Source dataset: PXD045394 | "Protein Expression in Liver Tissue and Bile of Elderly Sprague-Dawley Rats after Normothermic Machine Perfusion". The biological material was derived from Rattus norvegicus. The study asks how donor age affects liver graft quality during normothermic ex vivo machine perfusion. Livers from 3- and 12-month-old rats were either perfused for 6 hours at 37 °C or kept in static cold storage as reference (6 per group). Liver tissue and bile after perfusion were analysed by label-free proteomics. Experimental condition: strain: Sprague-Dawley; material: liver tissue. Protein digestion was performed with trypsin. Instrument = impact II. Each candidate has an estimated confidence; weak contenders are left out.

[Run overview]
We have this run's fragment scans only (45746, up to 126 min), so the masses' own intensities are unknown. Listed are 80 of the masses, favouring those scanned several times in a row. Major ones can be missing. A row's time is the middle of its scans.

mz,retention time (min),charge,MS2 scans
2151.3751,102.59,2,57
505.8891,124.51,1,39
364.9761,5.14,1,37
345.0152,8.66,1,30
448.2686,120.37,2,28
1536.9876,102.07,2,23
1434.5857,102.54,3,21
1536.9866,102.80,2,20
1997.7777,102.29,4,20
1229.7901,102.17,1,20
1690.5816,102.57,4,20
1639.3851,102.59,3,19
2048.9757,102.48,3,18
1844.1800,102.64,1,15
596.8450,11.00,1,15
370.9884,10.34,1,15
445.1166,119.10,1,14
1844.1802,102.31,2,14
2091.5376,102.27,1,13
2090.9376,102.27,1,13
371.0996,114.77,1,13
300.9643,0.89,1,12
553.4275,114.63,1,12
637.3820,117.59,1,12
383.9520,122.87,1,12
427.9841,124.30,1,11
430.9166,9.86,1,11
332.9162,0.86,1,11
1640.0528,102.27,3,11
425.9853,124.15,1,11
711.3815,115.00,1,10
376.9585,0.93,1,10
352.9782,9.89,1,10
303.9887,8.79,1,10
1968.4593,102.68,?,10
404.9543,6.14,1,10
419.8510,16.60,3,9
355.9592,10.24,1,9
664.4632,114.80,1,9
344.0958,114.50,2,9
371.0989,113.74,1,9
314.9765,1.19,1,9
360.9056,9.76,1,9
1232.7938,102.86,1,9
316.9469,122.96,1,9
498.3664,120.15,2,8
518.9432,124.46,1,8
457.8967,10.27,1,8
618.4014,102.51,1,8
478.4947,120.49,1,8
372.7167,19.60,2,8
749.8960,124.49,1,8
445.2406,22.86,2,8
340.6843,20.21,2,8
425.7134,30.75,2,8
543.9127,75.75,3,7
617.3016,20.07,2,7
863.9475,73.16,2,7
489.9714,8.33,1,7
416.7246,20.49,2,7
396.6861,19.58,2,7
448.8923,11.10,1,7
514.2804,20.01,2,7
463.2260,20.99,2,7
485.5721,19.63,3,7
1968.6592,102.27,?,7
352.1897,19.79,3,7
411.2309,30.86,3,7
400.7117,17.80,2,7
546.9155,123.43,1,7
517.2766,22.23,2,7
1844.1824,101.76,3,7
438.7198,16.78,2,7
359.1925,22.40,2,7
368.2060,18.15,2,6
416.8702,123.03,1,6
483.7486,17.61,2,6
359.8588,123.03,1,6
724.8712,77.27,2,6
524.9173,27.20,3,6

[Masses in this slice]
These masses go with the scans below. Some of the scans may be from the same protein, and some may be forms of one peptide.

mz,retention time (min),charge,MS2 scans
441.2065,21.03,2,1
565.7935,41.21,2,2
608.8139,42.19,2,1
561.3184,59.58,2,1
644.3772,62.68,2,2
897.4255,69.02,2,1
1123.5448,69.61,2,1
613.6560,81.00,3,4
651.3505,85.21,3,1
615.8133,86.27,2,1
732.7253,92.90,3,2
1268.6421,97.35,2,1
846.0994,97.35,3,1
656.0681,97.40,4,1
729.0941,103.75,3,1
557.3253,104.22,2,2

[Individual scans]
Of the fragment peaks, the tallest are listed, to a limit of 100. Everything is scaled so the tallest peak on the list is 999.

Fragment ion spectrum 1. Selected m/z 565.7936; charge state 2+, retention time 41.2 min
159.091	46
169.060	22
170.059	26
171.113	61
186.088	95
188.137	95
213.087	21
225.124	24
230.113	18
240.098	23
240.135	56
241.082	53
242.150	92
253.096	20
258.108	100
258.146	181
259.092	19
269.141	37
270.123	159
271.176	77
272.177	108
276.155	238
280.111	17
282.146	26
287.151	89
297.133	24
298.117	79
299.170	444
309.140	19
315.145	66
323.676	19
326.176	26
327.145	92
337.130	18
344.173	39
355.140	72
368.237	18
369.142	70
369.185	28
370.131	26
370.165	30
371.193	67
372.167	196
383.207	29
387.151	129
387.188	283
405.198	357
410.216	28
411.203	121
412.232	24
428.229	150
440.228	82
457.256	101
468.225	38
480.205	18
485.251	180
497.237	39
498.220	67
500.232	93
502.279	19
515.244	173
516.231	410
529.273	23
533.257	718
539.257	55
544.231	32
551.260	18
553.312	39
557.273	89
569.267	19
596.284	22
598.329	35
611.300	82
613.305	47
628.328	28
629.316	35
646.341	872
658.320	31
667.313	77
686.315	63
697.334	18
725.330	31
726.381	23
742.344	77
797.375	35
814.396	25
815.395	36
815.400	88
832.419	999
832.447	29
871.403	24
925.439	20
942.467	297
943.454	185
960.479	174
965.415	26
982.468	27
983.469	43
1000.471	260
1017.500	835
Explained peaks: y_2 = 276.155 | y_4 = 533.257 | y_5 = 646.341 | y_5++ = 323.676 | b_3 = 372.167 | b_4 = 485.251 | b_5 = 598.329 | y_2-H2O = 258.146 | y_3-NH3 = 387.188 | y_4-H2O = 515.244 | y_4-NH3 = 516.231 | y_5-H2O = 628.328 | y_5-NH3 = 629.316 | a_3 = 344.173 | a_4 = 457.256 | int(EQE-H2O) = 369.142 | int(LEQ) = 371.193 | int(EQE) = 387.151 | int(LEQE) = 500.232
First choice: SHFLLEQEK, probability 75%; alternatively SHFLLQEEK, probability 5%
These differ by one swap of neighbours.
Protein: ATR interacting protein (Atrip, M0R950), if the peptide is right

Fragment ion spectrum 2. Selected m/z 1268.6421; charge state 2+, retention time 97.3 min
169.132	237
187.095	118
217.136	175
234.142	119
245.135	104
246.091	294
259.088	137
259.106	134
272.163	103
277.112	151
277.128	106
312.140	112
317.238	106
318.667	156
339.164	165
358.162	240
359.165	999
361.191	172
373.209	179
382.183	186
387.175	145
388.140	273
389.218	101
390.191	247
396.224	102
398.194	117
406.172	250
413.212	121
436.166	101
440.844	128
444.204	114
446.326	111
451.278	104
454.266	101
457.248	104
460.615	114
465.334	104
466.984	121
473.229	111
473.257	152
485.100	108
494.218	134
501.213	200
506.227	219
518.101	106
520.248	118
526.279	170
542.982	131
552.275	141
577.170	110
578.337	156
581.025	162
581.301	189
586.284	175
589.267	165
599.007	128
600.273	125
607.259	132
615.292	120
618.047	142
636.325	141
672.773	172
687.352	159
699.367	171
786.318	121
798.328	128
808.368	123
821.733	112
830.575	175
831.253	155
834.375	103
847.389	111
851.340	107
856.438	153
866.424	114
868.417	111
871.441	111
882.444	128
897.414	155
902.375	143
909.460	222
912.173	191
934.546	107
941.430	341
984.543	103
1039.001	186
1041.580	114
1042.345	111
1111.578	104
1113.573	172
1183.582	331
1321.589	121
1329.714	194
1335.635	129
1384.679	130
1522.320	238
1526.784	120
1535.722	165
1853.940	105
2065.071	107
Explained peaks: y_5 = 586.284 | y_6 = 699.367 | y_11 = 1183.582 | y_19 = 2065.071 | b_2 = 245.135 | b_5-NH3 = 552.275 | a_2 = 217.136
First choice: LMNLPDINTLEVAGDIQLTHVET, probability 60%
Protein: Galectin-5 (Lgals5, P47967), if the peptide is right

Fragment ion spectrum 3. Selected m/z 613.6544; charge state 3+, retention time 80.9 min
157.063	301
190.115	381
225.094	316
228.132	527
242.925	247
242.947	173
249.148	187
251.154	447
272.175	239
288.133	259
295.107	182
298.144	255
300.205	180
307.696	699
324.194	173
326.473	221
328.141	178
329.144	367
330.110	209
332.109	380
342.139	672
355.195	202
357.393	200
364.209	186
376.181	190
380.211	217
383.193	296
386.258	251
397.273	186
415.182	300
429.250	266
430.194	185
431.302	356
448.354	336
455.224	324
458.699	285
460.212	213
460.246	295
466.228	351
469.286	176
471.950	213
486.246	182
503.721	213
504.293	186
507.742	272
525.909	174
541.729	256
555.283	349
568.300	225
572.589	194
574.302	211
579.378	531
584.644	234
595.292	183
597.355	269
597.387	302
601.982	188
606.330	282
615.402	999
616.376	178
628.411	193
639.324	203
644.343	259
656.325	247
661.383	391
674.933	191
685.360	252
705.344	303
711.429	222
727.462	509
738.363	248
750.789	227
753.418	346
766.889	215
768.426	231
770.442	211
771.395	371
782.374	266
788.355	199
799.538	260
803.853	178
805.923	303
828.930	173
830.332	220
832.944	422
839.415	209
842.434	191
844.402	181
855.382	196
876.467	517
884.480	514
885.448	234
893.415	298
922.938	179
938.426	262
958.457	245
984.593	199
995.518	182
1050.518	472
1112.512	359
Explained peaks: y_6++ = 307.696 | y_7 = 727.462 | y_9 = 984.593 | y_12++ = 661.383 | y_14++ = 768.426 | y_15++ = 832.944 | y_16++ = 876.467 | y_16+++ = 584.644 | b_8 = 855.382 | b_10 = 1112.512 | b_13++ = 705.344 | y_6-NH3 = 597.355 | b_2-H2O = 157.063
First choice: SSEDVLHSWAIPSLGLK, probability 95%
Protein: Cytochrome c oxidase subunit 2 (Mt-co2, Q5UAJ6)

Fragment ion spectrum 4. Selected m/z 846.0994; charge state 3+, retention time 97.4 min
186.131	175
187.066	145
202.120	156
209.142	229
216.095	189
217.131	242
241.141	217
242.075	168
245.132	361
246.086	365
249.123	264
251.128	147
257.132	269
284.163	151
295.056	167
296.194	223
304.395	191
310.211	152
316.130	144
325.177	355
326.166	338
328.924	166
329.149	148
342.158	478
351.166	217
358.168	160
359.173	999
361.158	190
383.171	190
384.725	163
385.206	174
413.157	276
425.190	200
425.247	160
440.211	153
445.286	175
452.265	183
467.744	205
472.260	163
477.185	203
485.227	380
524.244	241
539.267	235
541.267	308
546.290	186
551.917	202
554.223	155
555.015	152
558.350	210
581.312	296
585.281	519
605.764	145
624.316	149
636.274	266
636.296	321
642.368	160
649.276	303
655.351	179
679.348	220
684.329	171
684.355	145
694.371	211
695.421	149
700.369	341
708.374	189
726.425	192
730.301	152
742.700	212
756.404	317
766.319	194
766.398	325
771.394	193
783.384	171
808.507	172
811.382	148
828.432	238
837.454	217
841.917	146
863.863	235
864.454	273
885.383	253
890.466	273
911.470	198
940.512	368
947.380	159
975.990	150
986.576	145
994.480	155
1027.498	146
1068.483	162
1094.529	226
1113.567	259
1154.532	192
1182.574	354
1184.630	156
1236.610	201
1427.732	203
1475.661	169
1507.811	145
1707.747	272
Explained peaks: y_4 = 485.227 | y_8 = 940.512 | b_2 = 245.132 | b_3 = 359.173 | b_4 = 472.260 | b_6 = 684.329 | b_8 = 911.470 | y_10-H2O = 1094.529 | y_18-NH3++ = 975.990 | b_11-H2O = 1236.610
First choice: LMNLPDINTLEVAGDIQLTHVET, probability 90%
Protein: Galectin-5 (Lgals5, P47967)

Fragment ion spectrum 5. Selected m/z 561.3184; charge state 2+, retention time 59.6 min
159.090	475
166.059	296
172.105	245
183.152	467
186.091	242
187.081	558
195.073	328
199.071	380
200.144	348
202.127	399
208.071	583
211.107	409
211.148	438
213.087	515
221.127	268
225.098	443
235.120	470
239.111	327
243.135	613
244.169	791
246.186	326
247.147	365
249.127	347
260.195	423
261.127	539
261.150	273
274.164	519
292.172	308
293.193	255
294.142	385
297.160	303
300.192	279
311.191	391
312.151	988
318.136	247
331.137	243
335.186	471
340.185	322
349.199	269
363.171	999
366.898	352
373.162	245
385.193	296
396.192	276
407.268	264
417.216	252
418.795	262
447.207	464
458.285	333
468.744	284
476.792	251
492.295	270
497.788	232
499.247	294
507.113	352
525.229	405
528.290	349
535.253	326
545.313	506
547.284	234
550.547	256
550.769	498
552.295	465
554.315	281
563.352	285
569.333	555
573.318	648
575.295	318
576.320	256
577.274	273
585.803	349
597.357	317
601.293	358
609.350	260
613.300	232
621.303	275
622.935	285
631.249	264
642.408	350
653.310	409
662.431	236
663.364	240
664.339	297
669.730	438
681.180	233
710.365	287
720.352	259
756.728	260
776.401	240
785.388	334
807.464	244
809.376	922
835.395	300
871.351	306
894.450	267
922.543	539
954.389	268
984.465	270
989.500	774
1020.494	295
Explained peaks: y_2 = 260.195 | y_3 = 407.268 | y_5 = 563.352 | y_6 = 662.431 | y_8 = 922.543 | b_3 = 297.160 | a_2 = 172.105
First choice: AQPYVGVFLK, probability 75%
Protein: Lon protease homolog, mitochondrial (Lonp1, Q924S5), if the peptide is right

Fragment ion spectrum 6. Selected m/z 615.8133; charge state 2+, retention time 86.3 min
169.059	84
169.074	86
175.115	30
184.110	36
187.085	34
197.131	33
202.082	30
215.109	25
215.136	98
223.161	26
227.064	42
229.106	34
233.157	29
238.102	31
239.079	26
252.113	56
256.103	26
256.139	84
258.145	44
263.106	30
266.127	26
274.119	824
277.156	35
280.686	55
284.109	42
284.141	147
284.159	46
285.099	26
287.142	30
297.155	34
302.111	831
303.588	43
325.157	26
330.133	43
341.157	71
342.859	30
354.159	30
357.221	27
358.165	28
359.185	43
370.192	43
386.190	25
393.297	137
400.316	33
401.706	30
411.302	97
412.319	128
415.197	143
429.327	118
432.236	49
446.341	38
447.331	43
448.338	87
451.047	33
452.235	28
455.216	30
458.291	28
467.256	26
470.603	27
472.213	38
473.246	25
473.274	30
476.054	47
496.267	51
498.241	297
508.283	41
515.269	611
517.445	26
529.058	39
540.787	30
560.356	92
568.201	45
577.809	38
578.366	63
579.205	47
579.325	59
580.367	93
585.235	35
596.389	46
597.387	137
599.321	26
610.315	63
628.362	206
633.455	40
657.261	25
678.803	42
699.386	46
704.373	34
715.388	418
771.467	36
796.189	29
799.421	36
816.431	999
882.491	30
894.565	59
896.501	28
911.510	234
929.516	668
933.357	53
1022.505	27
Explained peaks: y_4 = 515.269 | y_5 = 628.362 | y_6 = 715.388 | y_7 = 816.431 | y_8 = 929.516 | b_2 = 302.111 | b_3 = 415.197 | y_8-H2O = 911.510 | b_4-H2O = 498.241 | a_2 = 274.119 | int(LT) = 215.136 | int(PWG) = 341.157
First choice: DWLTSIPWGR, probability 99%
Protein: Lon protease homolog, mitochondrial (Lonp1, Q924S5)

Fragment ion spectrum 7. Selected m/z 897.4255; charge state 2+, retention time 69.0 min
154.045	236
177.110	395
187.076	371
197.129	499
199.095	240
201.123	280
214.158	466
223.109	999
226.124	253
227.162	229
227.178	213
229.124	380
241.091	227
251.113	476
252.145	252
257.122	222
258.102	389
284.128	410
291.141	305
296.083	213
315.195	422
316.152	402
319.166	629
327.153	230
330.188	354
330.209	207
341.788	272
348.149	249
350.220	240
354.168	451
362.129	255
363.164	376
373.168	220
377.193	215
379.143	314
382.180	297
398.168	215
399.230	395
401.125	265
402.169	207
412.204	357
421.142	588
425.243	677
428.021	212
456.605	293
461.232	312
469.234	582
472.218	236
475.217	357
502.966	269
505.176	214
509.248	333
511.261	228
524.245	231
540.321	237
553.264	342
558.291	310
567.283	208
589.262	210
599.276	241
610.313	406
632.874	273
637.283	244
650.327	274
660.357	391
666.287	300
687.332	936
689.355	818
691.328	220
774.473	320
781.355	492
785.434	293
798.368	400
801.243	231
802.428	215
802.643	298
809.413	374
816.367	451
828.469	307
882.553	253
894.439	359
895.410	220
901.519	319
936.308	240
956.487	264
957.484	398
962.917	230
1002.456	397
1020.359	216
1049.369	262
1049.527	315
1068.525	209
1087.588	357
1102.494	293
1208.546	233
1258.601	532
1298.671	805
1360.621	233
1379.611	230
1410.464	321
Explained peaks: y_4 = 461.232 | y_6 = 687.332 | y_7 = 816.367 | b_3 = 354.168 | y_3-NH3 = 373.168 | y_7-H2O = 798.368 | a_2 = 197.129
First choice: [-17.0265]-QLEVEPEGLEPEAENK, probability 90%
Protein: Lon protease homolog, mitochondrial (Lonp1, Q924S5)

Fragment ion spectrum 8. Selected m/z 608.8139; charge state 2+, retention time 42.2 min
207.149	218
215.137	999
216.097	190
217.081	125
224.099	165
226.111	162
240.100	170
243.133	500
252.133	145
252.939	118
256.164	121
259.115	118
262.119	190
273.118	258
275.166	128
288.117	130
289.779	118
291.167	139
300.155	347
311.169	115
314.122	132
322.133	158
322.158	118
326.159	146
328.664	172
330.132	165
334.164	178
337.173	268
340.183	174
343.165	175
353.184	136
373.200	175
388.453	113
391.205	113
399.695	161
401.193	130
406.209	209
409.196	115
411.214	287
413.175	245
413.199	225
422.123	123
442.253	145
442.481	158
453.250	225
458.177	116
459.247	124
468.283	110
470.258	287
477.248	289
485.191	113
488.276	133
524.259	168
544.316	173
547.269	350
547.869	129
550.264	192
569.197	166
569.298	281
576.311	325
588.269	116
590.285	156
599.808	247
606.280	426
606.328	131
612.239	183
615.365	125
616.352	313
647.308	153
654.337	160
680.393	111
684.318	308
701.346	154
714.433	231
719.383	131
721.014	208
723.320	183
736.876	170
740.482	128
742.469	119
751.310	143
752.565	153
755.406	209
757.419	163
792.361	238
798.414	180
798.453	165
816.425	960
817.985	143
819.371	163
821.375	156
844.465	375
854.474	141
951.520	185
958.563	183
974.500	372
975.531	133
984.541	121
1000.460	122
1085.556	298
Explained peaks: y_2 = 275.166 | y_3 = 406.209 | y_4 = 477.248 | y_5 = 606.280 | y_6 = 719.383 | y_7 = 816.425 | y_8++ = 459.247 | y_9 = 974.500 | b_2 = 243.133 | b_3 = 300.155 | y_7-H2O = 798.414 | a_2 = 215.137 | parent-H2O++ = 599.808 | int(EGT) = 288.117 | int(PLE) = 340.183
First choice: IEGTPLEAMQK, probability 99%
Protein: NADH dehydrogenase [ubiquinone] 1 beta subcomplex subunit 3 (Ndufb3, A0A8I5Y9A4)

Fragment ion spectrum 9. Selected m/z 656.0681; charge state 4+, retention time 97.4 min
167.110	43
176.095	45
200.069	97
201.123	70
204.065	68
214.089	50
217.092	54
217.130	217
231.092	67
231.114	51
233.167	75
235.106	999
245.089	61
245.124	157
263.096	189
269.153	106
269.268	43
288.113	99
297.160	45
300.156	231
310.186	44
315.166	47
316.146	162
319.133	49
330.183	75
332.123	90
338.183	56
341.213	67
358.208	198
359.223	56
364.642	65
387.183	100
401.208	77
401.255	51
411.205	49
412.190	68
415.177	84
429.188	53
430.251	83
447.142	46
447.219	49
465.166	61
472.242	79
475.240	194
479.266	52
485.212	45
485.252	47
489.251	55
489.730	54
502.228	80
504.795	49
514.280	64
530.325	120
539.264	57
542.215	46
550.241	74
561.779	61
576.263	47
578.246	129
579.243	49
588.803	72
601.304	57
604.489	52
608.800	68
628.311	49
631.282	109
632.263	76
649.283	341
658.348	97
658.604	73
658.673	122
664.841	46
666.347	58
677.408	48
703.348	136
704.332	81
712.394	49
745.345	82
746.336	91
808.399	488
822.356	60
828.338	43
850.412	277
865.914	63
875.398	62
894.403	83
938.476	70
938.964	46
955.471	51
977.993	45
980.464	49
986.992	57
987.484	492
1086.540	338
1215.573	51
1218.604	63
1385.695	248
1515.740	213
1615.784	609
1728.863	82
Explained peaks: y_2 = 338.183 | y_3 = 475.240 | y_5 = 703.348 | y_6 = 850.412 | y_7 = 987.484 | y_8 = 1086.540 | y_9 = 1215.573 | y_10++ = 664.841 | y_11 = 1385.695 | y_13 = 1615.784 | y_13++ = 808.399 | y_13+++ = 539.264 | y_14 = 1728.863 | y_15++ = 938.476 | y_16++ = 986.992 | y_16+++ = 658.348 | b_4 = 465.166 | b_5 = 578.246 | b_6 = 649.283 | b_7 = 746.336 | y_16-H2O++ = 977.993 | b_2-H2O = 245.089 | b_3-H2O = 332.123 | b_6-H2O = 631.282 | b_8-H2O = 875.398 | a_2 = 235.106 | int(DLA) = 300.156
First choice: DFSDLAPFITEGLEVHFVEHYR, probability 99%
Protein: Lon protease homolog, mitochondrial (Lonp1, Q924S5)

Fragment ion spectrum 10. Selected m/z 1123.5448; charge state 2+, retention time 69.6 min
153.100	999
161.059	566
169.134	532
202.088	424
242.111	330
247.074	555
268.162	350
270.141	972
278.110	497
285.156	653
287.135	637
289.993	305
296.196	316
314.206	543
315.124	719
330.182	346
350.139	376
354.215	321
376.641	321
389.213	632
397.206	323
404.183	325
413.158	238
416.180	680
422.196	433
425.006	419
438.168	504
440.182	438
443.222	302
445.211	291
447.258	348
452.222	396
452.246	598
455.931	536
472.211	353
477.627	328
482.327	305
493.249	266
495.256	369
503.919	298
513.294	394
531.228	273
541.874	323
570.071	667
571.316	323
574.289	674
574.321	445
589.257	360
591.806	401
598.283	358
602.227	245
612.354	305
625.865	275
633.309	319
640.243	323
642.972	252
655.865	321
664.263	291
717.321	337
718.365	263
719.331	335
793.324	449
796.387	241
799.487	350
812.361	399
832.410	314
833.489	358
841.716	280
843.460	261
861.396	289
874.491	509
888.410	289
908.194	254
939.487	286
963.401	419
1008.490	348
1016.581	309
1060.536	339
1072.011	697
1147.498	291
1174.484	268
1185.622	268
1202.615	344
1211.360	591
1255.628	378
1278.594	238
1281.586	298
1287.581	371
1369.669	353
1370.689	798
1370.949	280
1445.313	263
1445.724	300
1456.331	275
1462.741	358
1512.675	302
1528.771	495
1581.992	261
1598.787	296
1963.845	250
Explained peaks: y_5 = 574.289 | y_13 = 1369.669 | y_16 = 1598.787 | b_3 = 287.135 | b_7 = 719.331 | b_5-H2O = 531.228
First choice: AQSFDVASAPAAAEWAVPQSSR, probability 60%
Protein: Intersectin-1 (Itsn1, Q9WVE9), if the peptide is right

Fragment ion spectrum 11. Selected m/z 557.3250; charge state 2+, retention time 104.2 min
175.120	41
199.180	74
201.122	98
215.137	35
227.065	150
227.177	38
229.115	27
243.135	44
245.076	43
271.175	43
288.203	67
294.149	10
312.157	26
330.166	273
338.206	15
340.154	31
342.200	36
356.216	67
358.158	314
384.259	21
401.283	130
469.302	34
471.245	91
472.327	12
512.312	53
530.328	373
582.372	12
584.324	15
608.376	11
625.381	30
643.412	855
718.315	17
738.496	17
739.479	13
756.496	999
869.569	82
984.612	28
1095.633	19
Explained peaks: y_1 = 175.120 | y_2 = 288.203 | y_3 = 401.283 | y_4 = 530.328 | y_5 = 643.412 | y_6 = 756.496 | y_7 = 869.569 | y_8 = 984.612 | b_2 = 245.076 | b_3 = 358.158 | b_4 = 471.245 | b_5 = 584.324 | y_2-NH3 = 271.175 | y_3-NH3 = 384.259 | y_4-H2O = 512.312 | y_6-H2O = 738.496 | y_6-NH3 = 739.479 | b_2-H2O = 227.065 | b_3-H2O = 340.154 | a_3 = 330.166 | int(IL-CO) = 199.180 | int(LE-CO) = 215.137 | int(IL) = 227.177 | int(LE) = 243.135 | int(LLE-H2O) = 338.206 | int(DIL) = 342.200 | int(LLE) = 356.216 | int(ILLE) = 469.302
First choice: [+42.0106]-SDILLELLR, probability 99%
Protein: inositol-1,4-bisphosphate 1-phosphatase (Inpp1, A0ABK0LV86)

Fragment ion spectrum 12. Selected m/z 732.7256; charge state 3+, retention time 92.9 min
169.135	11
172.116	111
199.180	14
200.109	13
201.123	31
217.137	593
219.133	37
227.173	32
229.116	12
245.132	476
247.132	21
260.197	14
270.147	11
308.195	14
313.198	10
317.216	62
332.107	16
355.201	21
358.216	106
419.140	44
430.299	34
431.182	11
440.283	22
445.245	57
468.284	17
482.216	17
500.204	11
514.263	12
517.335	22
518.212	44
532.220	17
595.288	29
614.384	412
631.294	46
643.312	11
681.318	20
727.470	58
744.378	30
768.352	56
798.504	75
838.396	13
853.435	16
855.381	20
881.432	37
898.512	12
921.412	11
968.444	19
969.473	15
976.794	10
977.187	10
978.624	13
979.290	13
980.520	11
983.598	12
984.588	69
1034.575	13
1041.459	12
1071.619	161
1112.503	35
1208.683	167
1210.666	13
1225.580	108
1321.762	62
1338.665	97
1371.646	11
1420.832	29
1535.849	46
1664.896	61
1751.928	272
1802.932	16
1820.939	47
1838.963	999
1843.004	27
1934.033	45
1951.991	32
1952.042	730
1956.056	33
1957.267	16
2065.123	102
Explained peaks: y_2 = 260.197 | y_3 = 317.216 | y_4 = 430.299 | y_5 = 517.335 | y_6 = 614.384 | y_7 = 727.470 | y_8 = 798.504 | y_9 = 984.588 | y_10 = 1071.619 | y_11 = 1208.683 | y_12 = 1321.762 | y_13 = 1420.832 | y_14 = 1535.849 | y_15 = 1664.896 | y_16 = 1751.928 | y_17 = 1838.963 | y_18 = 1952.042 | y_19 = 2065.123 | b_2 = 245.132 | b_3 = 358.216 | b_4 = 445.245 | y_17-H2O = 1820.939 | y_18-H2O = 1934.033 | b_5-H2O = 514.263 | b_6-H2O = 643.312 | a_2 = 217.137 | int(LI-CO) = 199.180 | int(IS) = 201.123 | int(LI) = 227.173 | int(SED) = 332.107 | int(SSED) = 419.140 | int(PSLGL) = 468.284 | int(HSWA) = 482.216
First choice: MLISSEDVLHSWAIPSLGLK, probability 99%
Protein: Cytochrome c oxidase subunit 2 (Mt-co2, Q5UAJ6)

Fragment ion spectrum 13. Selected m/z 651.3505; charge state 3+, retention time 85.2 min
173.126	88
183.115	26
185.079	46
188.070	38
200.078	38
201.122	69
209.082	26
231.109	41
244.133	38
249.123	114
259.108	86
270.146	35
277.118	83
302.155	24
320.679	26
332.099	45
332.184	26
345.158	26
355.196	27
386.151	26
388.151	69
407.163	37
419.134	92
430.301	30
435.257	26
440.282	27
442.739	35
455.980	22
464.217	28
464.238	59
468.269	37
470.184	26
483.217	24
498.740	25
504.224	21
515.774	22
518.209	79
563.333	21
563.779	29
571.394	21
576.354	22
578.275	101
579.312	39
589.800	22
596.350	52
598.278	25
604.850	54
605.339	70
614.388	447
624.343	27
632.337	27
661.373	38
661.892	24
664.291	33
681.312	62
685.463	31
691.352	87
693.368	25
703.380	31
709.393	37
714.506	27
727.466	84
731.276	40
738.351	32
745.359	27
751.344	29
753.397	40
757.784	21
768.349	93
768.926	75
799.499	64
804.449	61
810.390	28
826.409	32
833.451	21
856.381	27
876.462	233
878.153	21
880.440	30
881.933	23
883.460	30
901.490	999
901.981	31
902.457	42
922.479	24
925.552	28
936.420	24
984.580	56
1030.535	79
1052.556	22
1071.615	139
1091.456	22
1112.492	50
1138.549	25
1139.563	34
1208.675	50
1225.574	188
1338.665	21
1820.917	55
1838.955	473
Against scan 3, the neutral mass is about 113.09 Da heavier. Recurring here: scan 3's y_7, y_9, y_12++ and y_16++. Shifted by that mass: scan 3's b_10 to 1225.574 (b_11 here).
Explained peaks: y_4 = 430.301 | y_6 = 614.388 | y_7 = 727.466 | y_9 = 984.580 | y_10 = 1071.615 | y_11 = 1208.675 | y_11++ = 604.850 | y_12++ = 661.373 | y_16++ = 876.462 | y_17 = 1838.955 | b_2 = 201.122 | b_11 = 1225.574 | b_12 = 1338.665 | y_17-H2O = 1820.917 | b_2-H2O = 183.115 | b_3-H2O = 270.146 | a_2 = 173.126 | int(PSLG) = 355.196
First choice: ISSEDVLHSWAIPSLGLK, probability 99%
Protein: Cytochrome c oxidase subunit 2 (Mt-co2, Q5UAJ6)

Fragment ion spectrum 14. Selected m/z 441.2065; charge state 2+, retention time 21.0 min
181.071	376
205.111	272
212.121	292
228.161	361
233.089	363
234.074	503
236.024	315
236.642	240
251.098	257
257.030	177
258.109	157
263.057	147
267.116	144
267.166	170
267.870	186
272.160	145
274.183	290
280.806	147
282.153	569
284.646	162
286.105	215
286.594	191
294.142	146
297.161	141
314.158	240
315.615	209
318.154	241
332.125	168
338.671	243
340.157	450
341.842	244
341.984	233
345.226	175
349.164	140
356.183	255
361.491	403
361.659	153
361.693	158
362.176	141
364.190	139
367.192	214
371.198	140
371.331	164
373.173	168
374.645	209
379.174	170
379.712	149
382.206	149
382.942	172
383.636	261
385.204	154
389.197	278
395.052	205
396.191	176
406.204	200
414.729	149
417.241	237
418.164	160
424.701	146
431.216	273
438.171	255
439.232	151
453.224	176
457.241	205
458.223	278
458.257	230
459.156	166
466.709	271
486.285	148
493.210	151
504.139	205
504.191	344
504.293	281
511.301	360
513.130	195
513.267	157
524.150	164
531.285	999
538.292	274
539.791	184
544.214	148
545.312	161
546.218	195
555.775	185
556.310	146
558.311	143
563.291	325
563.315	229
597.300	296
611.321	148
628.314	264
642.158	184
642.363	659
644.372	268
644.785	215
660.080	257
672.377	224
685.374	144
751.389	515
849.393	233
Explained peaks: no ion series assigned
First choice: no confident match

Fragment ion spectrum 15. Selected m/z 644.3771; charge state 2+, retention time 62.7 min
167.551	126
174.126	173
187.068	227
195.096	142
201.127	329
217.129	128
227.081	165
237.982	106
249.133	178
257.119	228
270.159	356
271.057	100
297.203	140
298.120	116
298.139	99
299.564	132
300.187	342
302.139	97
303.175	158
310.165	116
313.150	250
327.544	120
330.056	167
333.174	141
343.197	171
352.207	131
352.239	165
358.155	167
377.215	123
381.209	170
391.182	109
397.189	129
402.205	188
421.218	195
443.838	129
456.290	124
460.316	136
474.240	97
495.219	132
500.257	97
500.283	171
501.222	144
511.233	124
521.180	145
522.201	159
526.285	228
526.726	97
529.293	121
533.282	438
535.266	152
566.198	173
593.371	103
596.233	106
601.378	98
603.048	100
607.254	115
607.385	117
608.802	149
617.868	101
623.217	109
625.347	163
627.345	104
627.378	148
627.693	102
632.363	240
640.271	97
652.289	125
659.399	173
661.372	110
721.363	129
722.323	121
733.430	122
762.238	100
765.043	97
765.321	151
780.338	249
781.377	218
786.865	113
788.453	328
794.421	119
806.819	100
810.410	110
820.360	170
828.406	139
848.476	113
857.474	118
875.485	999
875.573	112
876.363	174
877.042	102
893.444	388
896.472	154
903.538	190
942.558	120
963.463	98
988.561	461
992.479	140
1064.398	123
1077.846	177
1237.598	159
Explained peaks: y_3 = 333.174 | y_6 = 632.363 | y_8 = 788.453 | y_9 = 875.485 | y_10 = 988.561 | b_2 = 201.127 | b_3 = 300.187 | y_4-H2O = 402.205 | y_9-H2O = 857.474
First choice: SIVISGVVLSDAK, probability 99%
Protein: Galectin-5 (Lgals5, P47967)

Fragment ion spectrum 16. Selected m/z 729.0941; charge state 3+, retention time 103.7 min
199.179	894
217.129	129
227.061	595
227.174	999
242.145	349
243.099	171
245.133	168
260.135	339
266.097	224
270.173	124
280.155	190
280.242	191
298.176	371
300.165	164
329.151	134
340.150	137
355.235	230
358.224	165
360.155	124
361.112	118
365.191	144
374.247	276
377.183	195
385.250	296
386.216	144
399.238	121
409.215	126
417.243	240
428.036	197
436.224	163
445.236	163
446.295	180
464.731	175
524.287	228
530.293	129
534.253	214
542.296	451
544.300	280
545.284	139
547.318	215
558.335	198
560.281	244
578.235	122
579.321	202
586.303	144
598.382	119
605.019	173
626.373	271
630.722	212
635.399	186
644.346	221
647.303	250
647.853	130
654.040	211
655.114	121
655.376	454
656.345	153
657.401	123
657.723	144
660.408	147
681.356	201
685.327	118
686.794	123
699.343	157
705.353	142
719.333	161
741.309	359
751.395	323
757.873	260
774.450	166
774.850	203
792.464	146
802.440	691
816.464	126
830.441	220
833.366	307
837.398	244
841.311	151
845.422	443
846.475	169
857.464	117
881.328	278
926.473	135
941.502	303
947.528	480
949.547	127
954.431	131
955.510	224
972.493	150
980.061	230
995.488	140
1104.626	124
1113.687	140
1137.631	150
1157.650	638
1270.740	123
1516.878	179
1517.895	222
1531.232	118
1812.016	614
Explained peaks: y_5 = 547.318 | y_6 = 660.408 | y_7 = 846.475 | y_8 = 947.528 | y_10 = 1157.650 | y_11 = 1270.740 | y_16 = 1812.016 | y_17++ = 980.061 | b_2 = 227.174 | b_3 = 374.247 | b_5 = 558.335 | b_7 = 802.440 | y_5-NH3 = 530.293 | a_2 = 199.179 | a_7 = 774.450 | int(PSI) = 298.176 | int(PSIML) = 542.296
First choice: IIFPSIMLLPLTWLSANKK, probability 99%
Protein: NADH-ubiquinone oxidoreductase chain 4 (Mt-nd4, P05508)

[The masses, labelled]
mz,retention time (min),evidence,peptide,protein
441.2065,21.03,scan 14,unlabelled,-
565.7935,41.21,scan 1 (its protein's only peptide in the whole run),SHFLLEQEK (uncertain),"Atrip, if the peptide is right (rests on one peptide)"
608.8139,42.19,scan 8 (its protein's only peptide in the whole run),IEGTPLEAMQK,Ndufb3 (rests on one peptide)
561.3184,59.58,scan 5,AQPYVGVFLK (uncertain),"Lonp1, if the peptide is right"
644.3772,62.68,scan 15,SIVISGVVLSDAK,Lgals5
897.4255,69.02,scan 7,[-17.0265]-QLEVEPEGLEPEAENK,Lonp1
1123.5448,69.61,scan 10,AQSFDVASAPAAAEWAVPQSSR (uncertain),"Itsn1, if the peptide is right"
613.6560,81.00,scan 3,SSEDVLHSWAIPSLGLK,Mt-co2
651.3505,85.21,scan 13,ISSEDVLHSWAIPSLGLK,Mt-co2
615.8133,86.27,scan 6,DWLTSIPWGR,Lonp1
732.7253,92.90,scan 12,MLISSEDVLHSWAIPSLGLK,Mt-co2
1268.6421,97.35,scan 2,LMNLPDINTLEVAGDIQLTHVET (uncertain),"Lgals5, if the peptide is right"
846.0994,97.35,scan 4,LMNLPDINTLEVAGDIQLTHVET,Lgals5
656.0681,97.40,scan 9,DFSDLAPFITEGLEVHFVEHYR,Lonp1
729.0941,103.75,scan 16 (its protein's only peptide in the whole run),IIFPSIMLLPLTWLSANKK,Mt-nd4 (rests on one peptide)
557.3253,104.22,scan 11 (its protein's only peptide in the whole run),[+42.0106]-SDILLELLR,Inpp1 (rests on one peptide)

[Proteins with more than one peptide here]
- Scans 3, 12 and 13: 3 peptides of Cytochrome c oxidase subunit 2 (Mt-co2, Q5UAJ6). These scans cover residues 152-171 of its 227 residues.
- Scans 4 and 15: 2 peptides of Galectin-5 (Lgals5, P47967). These scans cover residues 30-42 and 123-145 of its 145 residues. Scan 2 may belong here too.
- Scans 6, 7 and 9: 3 peptides of Lon protease homolog, mitochondrial (Lonp1, Q924S5). These scans cover residues 207-222, 453-462 and 909-930 of its 950 residues. Scan 5 may belong here too.